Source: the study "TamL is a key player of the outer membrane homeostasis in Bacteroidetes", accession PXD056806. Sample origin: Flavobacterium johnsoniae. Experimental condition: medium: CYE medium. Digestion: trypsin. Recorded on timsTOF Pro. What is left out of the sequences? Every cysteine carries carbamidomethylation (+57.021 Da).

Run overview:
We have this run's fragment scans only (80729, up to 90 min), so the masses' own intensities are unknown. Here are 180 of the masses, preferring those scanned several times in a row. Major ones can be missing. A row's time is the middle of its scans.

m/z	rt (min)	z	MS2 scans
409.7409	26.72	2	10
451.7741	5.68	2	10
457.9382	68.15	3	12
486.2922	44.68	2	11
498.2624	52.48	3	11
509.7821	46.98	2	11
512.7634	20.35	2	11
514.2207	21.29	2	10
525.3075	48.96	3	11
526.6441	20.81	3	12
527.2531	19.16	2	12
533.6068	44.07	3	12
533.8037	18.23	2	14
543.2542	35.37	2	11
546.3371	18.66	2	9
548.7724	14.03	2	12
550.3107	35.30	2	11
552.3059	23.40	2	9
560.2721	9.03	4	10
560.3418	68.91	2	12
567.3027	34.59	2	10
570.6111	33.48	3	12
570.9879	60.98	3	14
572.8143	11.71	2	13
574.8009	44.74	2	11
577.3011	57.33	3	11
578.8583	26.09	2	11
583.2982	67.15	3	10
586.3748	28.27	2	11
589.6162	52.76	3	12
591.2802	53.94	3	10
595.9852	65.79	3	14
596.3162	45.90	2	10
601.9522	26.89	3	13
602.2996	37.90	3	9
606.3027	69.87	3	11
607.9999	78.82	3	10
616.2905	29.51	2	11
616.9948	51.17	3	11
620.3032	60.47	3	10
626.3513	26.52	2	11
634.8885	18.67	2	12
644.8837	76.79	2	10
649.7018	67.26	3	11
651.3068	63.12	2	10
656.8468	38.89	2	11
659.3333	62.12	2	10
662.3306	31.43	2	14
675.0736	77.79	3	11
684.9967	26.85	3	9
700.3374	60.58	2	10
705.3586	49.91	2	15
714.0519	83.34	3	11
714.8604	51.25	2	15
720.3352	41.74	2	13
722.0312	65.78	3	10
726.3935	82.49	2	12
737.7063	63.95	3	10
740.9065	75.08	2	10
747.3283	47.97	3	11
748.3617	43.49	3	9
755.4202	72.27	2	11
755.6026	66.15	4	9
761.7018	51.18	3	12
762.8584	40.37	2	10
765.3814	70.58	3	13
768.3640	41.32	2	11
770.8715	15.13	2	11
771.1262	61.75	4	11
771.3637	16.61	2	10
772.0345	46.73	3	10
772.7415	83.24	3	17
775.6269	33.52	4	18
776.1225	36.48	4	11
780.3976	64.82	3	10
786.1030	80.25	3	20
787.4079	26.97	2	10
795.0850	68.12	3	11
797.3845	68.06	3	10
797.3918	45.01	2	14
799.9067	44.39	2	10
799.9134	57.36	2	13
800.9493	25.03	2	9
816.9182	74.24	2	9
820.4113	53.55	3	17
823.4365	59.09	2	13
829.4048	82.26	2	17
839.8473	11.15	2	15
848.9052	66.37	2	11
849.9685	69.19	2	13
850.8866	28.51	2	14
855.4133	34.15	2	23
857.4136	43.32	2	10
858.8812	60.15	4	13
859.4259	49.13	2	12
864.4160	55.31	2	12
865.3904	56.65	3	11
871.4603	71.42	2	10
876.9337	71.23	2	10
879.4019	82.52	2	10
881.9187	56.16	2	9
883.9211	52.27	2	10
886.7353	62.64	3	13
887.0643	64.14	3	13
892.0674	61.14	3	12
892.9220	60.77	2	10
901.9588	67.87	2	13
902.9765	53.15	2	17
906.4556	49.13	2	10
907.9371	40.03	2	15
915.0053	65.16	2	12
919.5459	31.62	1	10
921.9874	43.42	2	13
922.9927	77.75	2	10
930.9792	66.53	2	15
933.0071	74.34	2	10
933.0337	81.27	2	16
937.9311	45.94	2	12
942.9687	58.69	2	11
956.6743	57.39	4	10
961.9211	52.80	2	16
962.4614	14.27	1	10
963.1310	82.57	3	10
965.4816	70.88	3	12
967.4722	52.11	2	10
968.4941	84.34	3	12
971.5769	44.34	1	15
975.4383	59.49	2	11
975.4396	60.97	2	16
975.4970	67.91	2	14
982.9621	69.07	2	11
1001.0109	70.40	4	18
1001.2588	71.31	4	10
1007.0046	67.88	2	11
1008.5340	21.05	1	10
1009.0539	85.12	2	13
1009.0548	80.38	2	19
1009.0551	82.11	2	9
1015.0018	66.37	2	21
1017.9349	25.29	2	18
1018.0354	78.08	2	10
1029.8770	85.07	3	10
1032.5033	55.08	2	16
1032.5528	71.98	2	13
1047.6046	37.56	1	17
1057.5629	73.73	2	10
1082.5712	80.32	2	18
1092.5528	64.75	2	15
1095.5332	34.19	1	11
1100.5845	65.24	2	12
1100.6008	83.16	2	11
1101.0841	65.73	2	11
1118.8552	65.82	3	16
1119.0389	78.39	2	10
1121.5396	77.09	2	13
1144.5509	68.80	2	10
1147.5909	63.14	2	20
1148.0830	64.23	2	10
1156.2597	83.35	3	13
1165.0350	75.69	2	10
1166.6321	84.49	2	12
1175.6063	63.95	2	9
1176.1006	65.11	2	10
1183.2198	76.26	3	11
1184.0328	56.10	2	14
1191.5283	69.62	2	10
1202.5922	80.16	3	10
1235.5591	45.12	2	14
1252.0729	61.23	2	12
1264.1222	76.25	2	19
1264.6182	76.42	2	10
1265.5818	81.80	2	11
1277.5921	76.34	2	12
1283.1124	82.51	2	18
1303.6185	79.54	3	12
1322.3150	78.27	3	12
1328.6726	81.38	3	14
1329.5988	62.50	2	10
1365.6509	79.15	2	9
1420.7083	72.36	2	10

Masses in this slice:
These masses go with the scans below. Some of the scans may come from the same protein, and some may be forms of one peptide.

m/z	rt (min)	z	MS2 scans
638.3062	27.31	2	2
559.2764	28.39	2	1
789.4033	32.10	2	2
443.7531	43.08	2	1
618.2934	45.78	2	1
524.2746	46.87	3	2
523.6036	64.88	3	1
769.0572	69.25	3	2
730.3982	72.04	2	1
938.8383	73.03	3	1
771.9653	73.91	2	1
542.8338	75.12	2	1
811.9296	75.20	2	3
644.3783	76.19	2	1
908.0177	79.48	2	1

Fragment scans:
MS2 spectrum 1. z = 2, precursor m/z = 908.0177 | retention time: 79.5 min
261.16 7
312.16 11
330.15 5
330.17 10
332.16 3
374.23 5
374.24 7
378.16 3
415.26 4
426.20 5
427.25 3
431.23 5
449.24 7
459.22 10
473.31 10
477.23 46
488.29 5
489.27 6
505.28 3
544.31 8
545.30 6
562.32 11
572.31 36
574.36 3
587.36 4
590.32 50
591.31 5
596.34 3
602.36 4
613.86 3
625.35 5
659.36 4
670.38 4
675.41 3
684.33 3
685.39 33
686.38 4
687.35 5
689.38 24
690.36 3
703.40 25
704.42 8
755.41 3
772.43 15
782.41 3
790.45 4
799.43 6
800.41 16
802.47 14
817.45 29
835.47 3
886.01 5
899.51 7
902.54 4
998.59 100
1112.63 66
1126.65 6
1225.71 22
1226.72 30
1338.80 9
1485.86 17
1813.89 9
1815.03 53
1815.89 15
First choice: ETVFILNPVLSEVQVK
Est. probability: 99%
Protein: Small ribosomal subunit protein bS6 (rpsF, A5FE77)
Peak annotations:
261.16 → FI internal
312.16 → b3-H2O
330.17 → b3
374.24 → y3
449.24 → a4
459.22 → b4-H2O
473.31 → y4
477.23 → b4
488.29 → FILN internal
562.32 → a5
572.31 → b5-H2O
590.32 → b5
602.36 → y5
625.35 → PVLSEV internal
675.41 → a6
685.39 → b6-H2O
689.38 → y6
703.40 → b6
799.43 → b7-H2O
800.41 → b7-NH3
802.47 → y7
817.45 → b7
899.51 → precursor-NH3++
998.59 → y9
1112.63 → y10
1126.65 → b10
1225.71 → y11
1226.72 → y11 13C
1338.80 → y12
1485.86 → y13
1815.03 → precursor

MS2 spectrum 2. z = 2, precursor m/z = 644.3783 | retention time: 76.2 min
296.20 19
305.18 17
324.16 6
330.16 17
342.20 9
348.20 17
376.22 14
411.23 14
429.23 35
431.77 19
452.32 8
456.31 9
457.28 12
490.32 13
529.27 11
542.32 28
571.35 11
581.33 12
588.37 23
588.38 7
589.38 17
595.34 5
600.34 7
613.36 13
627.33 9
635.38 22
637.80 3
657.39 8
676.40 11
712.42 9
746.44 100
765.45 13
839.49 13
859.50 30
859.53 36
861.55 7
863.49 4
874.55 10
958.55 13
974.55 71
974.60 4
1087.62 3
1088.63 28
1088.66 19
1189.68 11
First choice: VTLDLASLVAGTK
Est. probability: 99%
Protein: ATP-dependent Clp protease ATP-binding subunit ClpC (SAMN05444388_105331, A0A1M5PDC3)
Peak annotations:
296.20 → b3-H2O
305.18 → y3
376.22 → y4
411.23 → b4-H2O
429.23 → b4
457.28 → y5-H2O
542.32 → b5
571.35 → y6-NH3
588.37 → y6
595.34 → b6-H2O
613.36 → b6
635.38 → precursor-H2O++
657.39 → y7-H2O
746.44 → y8
859.53 → y9
974.55 → y10
1087.62 → y11

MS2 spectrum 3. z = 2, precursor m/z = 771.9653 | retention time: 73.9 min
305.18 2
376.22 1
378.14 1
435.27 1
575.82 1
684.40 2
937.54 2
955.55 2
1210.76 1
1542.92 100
Against scan 2, the neutral mass is about 255.17 Da heavier. Shared peaks include that scan's y3 and y4. Shifted by that mass: scan 2's b4 to 684.40 (b6 here).
First choice: RVVTLDLASLVAGTK
Est. probability: 90%
Protein: ATP-dependent Clp protease ATP-binding subunit ClpC (SAMN05444388_105331, A0A1M5PDC3)
Peak annotations:
305.18 → y3
376.22 → y4
684.40 → b6
937.54 → b9-H2O
955.55 → b9
1542.92 → precursor

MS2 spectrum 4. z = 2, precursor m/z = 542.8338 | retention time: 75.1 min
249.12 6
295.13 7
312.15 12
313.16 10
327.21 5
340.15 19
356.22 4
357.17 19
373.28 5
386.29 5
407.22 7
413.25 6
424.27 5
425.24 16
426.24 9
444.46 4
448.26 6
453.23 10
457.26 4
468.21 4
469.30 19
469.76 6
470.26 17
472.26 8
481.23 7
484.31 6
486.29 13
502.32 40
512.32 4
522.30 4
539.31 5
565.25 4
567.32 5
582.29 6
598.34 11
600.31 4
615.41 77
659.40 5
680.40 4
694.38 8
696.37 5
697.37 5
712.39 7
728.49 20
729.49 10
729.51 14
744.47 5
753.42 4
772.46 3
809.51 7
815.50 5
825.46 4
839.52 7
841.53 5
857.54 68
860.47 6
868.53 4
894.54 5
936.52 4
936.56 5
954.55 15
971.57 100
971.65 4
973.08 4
First choice: INELIELLK
Est. probability: 99%
Protein: Acetylornithine deacetylase/Succinyl-diaminopimelate desuccinylase (SAMN05444388_101585, A0A1M5GVP2)
Peak annotations:
340.15 → b3-NH3
356.22 → ELI internal
357.17 → b3
373.28 → y3
453.23 → b4-NH3
469.30 → LIEL internal
470.26 → b4
484.31 → y4-H2O
486.29 → y8++
502.32 → y4
615.41 → y5
694.38 → b6-H2O
712.39 → b6
728.49 → y6
825.46 → b7
839.52 → y7-H2O
857.54 → y7
954.55 → y8-NH3
971.57 → y8

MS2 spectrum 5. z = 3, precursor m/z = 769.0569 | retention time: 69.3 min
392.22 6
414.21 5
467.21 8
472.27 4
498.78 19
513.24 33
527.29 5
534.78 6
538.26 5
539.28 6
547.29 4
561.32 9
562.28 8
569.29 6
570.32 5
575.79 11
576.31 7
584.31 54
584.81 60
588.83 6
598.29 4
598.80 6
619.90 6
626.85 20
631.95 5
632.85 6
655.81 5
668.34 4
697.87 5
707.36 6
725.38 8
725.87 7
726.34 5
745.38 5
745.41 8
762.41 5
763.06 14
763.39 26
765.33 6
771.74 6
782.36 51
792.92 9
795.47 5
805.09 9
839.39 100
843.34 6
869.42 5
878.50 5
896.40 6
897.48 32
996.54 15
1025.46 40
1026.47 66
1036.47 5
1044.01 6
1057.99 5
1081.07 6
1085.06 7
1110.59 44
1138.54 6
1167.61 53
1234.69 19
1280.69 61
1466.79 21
First choice: NSIRPTLDVNGIWGGYTGEGAK
Est. probability: 90%
Protein: Acetylornithine deacetylase/Succinyl-diaminopimelate desuccinylase (SAMN05444388_101585, A0A1M5GVP2)
Peak annotations:
414.21 → GIWG internal
498.78 → b9++
513.24 → y10++
547.29 → b10-NH3++
562.28 → y6
575.79 → b11-NH3++
584.31 → b11++
584.81 → b11++ 13C
598.29 → y12++
725.38 → b13-NH3++
762.41 → b14++
763.06 → precursor-H2O+++
763.39 → precursor-NH3+++
765.33 → y8-NH3
782.36 → y8
839.39 → y9
869.42 → y17++
897.48 → b8
996.54 → b9
1025.46 → y10
1044.01 → y20-NH3++
1110.59 → b10
1138.54 → y11
1167.61 → b11
1280.69 → b12
1466.79 → b13

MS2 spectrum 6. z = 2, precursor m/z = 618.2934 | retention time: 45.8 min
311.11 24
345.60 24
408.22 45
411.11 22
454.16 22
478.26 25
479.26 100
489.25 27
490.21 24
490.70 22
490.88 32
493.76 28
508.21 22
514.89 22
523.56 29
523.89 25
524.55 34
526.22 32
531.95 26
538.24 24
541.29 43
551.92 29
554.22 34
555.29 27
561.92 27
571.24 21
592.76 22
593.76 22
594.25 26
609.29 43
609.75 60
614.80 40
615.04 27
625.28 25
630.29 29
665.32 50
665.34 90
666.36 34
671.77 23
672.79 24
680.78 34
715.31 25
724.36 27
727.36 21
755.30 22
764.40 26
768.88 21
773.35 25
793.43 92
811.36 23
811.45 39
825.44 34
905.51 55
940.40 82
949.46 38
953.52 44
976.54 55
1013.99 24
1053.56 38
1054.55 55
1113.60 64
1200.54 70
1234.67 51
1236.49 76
First choice: ENNNVWAFNK
Est. probability: 90%
Protein: Acetylornithine deacetylase (SAMN05444388_104152, A0A1M5MGL9)
Peak annotations:
408.22 → y3
454.16 → b4-H2O
479.26 → y4
554.22 → b5-NH3
571.24 → b5
609.29 → precursor-H2O++
665.34 → y5
764.40 → y6

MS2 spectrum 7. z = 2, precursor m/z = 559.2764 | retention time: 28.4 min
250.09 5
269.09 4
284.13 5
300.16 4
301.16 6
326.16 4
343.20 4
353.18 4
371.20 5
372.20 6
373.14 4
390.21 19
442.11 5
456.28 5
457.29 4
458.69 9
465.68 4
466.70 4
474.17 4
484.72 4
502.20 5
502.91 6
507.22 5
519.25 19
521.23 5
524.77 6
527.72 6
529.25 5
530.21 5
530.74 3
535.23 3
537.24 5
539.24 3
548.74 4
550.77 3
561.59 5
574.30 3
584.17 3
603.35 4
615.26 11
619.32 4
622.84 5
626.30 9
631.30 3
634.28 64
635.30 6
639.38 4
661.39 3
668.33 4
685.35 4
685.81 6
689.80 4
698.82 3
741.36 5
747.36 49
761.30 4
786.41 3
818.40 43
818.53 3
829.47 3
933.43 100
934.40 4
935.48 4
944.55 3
First choice: AIDALDEAGSR
Est. probability: 99%
Protein: ATP-dependent Clp protease ATP-binding subunit ClpC (SAMN05444388_105331, A0A1M5PDC3)
Peak annotations:
300.16 → b3
301.16 → y3-H2O
343.20 → a4
353.18 → b4-H2O
371.20 → b4
372.20 → y4-H2O
390.21 → y4
519.25 → y5
550.77 → precursor-NH3++
634.28 → y6
747.36 → y7
818.40 → y8
933.43 → y9

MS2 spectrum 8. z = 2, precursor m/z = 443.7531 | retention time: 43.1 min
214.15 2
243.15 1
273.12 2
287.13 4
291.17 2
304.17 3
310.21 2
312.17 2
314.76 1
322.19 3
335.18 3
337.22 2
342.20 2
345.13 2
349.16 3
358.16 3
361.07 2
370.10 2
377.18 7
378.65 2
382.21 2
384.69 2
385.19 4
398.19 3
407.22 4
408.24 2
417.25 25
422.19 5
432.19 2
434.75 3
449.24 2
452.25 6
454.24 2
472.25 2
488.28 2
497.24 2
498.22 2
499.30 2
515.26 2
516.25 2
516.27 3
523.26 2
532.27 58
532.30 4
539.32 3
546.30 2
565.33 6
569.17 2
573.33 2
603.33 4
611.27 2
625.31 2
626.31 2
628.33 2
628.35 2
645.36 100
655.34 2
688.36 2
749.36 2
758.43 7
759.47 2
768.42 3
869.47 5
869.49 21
First choice: QILDLER
Est. probability: 99%
Protein: ATP-dependent Clp protease ATP-binding subunit ClpC (SAMN05444388_105331, A0A1M5PDC3)
Peak annotations:
214.15 → a2
287.13 → y2-NH3
337.22 → b3-H2O
417.25 → y3
434.75 → precursor-H2O++
452.25 → b4-H2O
532.27 → y4
565.33 → b5-H2O
628.33 → y5-NH3
645.36 → y5
758.43 → y6

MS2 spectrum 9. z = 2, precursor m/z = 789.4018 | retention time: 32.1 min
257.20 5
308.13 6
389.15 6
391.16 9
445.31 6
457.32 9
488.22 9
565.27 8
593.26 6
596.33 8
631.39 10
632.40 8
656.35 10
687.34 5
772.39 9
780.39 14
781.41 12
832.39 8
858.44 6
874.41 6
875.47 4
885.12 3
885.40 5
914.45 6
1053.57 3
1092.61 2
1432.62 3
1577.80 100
First choice: GAEMVSKEDWGLKK
Est. probability: 90%
Protein: Small ribosomal subunit protein bS6 (rpsF, A5FE77)
Peak annotations:
257.20 → y2-H2O
389.15 → b4
445.31 → y4
488.22 → b5
631.39 → y5
780.39 → precursor-H2O++
832.39 → b8
858.44 → y7-NH3
875.47 → y7
1577.80 → precursor

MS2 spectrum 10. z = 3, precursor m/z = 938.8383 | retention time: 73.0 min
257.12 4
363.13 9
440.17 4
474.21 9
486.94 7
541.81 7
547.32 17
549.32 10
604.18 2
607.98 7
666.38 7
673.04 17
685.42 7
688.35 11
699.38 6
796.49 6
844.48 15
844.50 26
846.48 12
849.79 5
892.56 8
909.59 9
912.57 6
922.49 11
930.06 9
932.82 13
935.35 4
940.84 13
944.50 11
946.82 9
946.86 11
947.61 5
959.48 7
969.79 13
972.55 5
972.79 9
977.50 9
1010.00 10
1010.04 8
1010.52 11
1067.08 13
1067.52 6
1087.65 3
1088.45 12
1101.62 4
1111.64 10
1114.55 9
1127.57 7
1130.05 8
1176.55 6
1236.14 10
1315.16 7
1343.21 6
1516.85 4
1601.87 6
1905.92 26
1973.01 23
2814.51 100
First choice: LKNDVILISDTGMISNQQPSITTGLR
Est. probability: 60%
Protein: Acetylornithine deacetylase/Succinyl-diaminopimelate desuccinylase (SAMN05444388_101585, A0A1M5GVP2), if the peptide is right
Peak annotations:
541.81 → y10-H2O++
547.32 → y5
666.38 → b6-NH3
699.38 → y13-NH3++
796.49 → b7
844.48 → y8
892.56 → b8-NH3
909.59 → b8
932.82 → precursor-H2O+++
972.55 → y9
977.50 → b18-NH3++
1010.00 → y19++
1111.64 → b10
1905.92 → y18
2814.51 → precursor

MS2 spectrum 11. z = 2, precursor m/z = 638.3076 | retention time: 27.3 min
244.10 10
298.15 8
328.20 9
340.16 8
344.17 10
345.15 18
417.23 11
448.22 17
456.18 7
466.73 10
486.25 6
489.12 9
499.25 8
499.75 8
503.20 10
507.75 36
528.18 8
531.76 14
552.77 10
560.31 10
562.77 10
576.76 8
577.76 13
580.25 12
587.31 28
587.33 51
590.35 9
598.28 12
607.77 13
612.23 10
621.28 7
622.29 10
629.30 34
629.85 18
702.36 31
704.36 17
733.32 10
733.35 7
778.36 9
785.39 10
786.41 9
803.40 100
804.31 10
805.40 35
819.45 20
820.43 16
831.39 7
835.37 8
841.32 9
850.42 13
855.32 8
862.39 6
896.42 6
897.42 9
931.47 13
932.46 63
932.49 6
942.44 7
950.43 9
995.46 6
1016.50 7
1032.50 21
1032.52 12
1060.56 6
First choice: GWTQTDGLQNR
Est. probability: 99%
Protein: DUF4835 family protein (SAMN05444388_104110, A0A1M5MB69)
Peak annotations:
244.10 → b2
345.15 → b3
456.18 → b4-NH3
507.75 → y9-H2O++
587.33 → y5
629.30 → precursor-H2O++
702.36 → y6
785.39 → y7-H2O
803.40 → y7
931.47 → y8
1032.50 → y9

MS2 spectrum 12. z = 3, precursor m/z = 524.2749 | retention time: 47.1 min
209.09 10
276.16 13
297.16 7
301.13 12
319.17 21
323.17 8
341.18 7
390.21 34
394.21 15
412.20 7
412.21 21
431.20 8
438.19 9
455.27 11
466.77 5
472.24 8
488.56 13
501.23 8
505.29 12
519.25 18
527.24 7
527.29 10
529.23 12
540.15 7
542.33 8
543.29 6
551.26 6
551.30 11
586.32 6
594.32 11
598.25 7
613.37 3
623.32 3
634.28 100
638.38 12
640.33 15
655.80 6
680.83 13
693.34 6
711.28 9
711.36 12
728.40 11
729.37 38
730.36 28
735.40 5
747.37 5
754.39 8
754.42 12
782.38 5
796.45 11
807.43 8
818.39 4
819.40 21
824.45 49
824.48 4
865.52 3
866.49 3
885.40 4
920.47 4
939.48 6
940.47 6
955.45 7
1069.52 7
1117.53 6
Compared with scan 7, the neutral mass is about 453.26 Da heavier. Shared peaks include that scan's y4, y5, y6, y7 and y8. Moved by the same mass: that scan's b4 to 824.45 (b8 here).
First choice: LPDKAIDALDEAGSR
Est. probability: 99%
Protein: ATP-dependent Clp protease ATP-binding subunit ClpC (SAMN05444388_105331, A0A1M5PDC3)
Peak annotations:
319.17 → y3
341.18 → PDK internal
390.21 → y4
412.21 → PDKA internal
519.25 → y5
623.32 → y12++
634.28 → y6
638.38 → b6
640.33 → PDKAID internal
680.83 → y13++
729.37 → y14++
735.40 → b7-H2O
747.37 → y7
796.45 → a8
807.43 → b8-NH3
818.39 → y8
824.45 → b8
1117.53 → y11

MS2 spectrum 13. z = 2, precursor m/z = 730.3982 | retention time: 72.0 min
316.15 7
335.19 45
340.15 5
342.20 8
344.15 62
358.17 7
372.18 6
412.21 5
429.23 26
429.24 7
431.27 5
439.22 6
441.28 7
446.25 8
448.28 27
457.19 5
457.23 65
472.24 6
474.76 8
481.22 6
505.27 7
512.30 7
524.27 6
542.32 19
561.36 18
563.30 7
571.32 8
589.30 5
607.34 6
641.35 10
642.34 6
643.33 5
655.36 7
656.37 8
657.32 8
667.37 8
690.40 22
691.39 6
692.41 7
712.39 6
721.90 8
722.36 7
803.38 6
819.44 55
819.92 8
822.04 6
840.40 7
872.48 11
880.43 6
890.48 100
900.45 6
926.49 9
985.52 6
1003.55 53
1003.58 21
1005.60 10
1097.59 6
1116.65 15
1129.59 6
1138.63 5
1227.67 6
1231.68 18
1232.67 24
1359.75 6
First choice: VEDLLAEEIITSK
Est. probability: 99%
Protein: ATP-dependent Clp protease ATP-binding subunit ClpC (SAMN05444388_105331, A0A1M5PDC3)
Peak annotations:
316.15 → a3
335.19 → y3
342.20 → DLL internal
344.15 → b3
429.23 → a4
439.22 → b4-H2O
448.28 → y4
457.23 → b4
561.36 → y5
607.34 → y11-H2O++
641.35 → b6
690.40 → y6
721.90 → precursor-NH3++
819.44 → y7
872.48 → y8-H2O
890.48 → y8
1003.58 → y9
1116.65 → y10
1231.68 → y11
1232.67 → y11 13C

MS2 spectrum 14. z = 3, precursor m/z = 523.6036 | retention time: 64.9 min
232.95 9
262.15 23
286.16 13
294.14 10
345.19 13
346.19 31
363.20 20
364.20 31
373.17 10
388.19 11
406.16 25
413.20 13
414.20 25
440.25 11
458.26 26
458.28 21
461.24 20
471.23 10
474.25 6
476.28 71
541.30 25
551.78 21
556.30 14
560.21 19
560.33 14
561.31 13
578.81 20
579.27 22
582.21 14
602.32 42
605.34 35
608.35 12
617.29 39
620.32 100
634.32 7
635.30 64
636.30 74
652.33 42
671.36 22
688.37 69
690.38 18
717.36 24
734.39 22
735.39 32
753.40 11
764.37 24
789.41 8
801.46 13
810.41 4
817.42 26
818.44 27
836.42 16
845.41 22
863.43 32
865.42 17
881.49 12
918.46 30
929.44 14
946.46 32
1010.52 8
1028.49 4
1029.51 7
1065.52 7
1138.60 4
First choice: ETVTKFEEFLT(-18.01)SR
Est. probability: 65%
Also possible: ETVTKFEEFLTS(-18.01)R, probability 10%
The site of the modification is ambiguous.
Protein: Small ribosomal subunit protein bS6 (rpsF, A5FE77), if the peptide is right
Peak annotations, assuming the first:
262.15 → y2
345.19 → y3
413.20 → b4-H2O
458.28 → y4
541.30 → b5-H2O
605.34 → y5
620.32 → y10++
688.37 → b6-H2O
717.36 → y6-NH3
734.39 → y6
817.42 → b7-H2O
845.41 → y7-H2O
863.43 → y7
946.46 → b8-H2O
1138.60 → y9

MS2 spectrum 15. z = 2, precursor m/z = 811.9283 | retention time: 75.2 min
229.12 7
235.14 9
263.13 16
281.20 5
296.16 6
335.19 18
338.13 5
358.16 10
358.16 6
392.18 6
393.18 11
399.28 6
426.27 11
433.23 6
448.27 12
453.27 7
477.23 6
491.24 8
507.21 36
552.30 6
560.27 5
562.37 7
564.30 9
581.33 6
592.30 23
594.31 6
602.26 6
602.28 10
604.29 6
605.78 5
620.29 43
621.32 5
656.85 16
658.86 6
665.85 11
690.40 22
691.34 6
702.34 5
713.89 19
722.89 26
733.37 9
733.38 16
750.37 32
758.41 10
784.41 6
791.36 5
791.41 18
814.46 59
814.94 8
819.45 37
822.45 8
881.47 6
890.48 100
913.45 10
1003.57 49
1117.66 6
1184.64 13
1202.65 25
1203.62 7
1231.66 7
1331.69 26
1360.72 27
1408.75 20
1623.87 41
Against scan 13, this peptide measures about 163.06 Da heavier. Shared peaks include that scan's y3, y4, y6, y7, y8, y9 and y11. Moved by the same mass: scan 13's b3 to 507.21 (b4 here), b4 to 620.29 (b5 here).
First choice: YVEDLLAEEIITSK
Est. probability: 99%
Protein: ATP-dependent Clp protease ATP-binding subunit ClpC (SAMN05444388_105331, A0A1M5PDC3)
Peak annotations:
229.12 → VE internal
263.13 → b2
335.19 → y3
392.18 → b3
448.27 → y4
507.21 → b4
592.30 → a5
602.28 → b5-H2O
620.29 → b5
690.40 → y6
733.38 → b6
819.45 → y7
890.48 → y8
1003.57 → y9
1231.66 → y11
1360.72 → y12

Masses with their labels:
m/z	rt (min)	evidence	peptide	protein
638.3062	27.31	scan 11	GWTQTDGLQNR	DUF4835 family protein (A0A1M5MB69)
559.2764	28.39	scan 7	AIDALDEAGSR	ATP-dependent Clp protease ATP-binding subunit ClpC (A0A1M5PDC3)
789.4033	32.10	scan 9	GAEMVSKEDWGLKK	rpsF
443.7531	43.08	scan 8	QILDLER	ATP-dependent Clp protease ATP-binding subunit ClpC (A0A1M5PDC3)
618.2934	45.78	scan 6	ENNNVWAFNK	Acetylornithine deacetylase (A0A1M5MGL9)
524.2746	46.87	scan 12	LPDKAIDALDEAGSR	ATP-dependent Clp protease ATP-binding subunit ClpC (A0A1M5PDC3)
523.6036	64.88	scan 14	ETVTKFEEFLT(-18.01)SR (uncertain)	rpsF, if the peptide is right
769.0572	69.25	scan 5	NSIRPTLDVNGIWGGYTGEGAK	Acetylornithine deacetylase/Succinyl-diaminopimelate desuccinylase (A0A1M5GVP2)
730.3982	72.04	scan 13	VEDLLAEEIITSK	ATP-dependent Clp protease ATP-binding subunit ClpC (A0A1M5PDC3)
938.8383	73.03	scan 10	LKNDVILISDTGMISNQQPSITTGLR (uncertain)	Acetylornithine deacetylase/Succinyl-diaminopimelate desuccinylase (A0A1M5GVP2), if the peptide is right
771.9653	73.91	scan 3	RVVTLDLASLVAGTK	ATP-dependent Clp protease ATP-binding subunit ClpC (A0A1M5PDC3)
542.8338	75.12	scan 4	INELIELLK	Acetylornithine deacetylase/Succinyl-diaminopimelate desuccinylase (A0A1M5GVP2)
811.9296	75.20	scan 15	YVEDLLAEEIITSK	ATP-dependent Clp protease ATP-binding subunit ClpC (A0A1M5PDC3)
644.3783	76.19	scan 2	VTLDLASLVAGTK	ATP-dependent Clp protease ATP-binding subunit ClpC (A0A1M5PDC3)
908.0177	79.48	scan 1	ETVFILNPVLSEVQVK	rpsF

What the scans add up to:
- Scans 1 and 9: 2 peptides of Small ribosomal subunit protein bS6 (rpsF, A5FE77). These scans cover residues 5-20 and 34-47 of its 113 residues. Scan 14 may belong here too.
- Scans 2, 3, 7, 8, 12, 13 and 15: 7 peptides of ATP-dependent Clp protease ATP-binding subunit ClpC (SAMN05444388_105331, A0A1M5PDC3). These scans cover residues 268-282, 417-431, 442-448 and 804-817 of its 848 residues.
- Scans 4 and 5: 2 peptides of Acetylornithine deacetylase/Succinyl-diaminopimelate desuccinylase (SAMN05444388_101585, A0A1M5GVP2). These scans cover residues 16-24 and 298-319 of its 462 residues. Scan 10 may belong here too.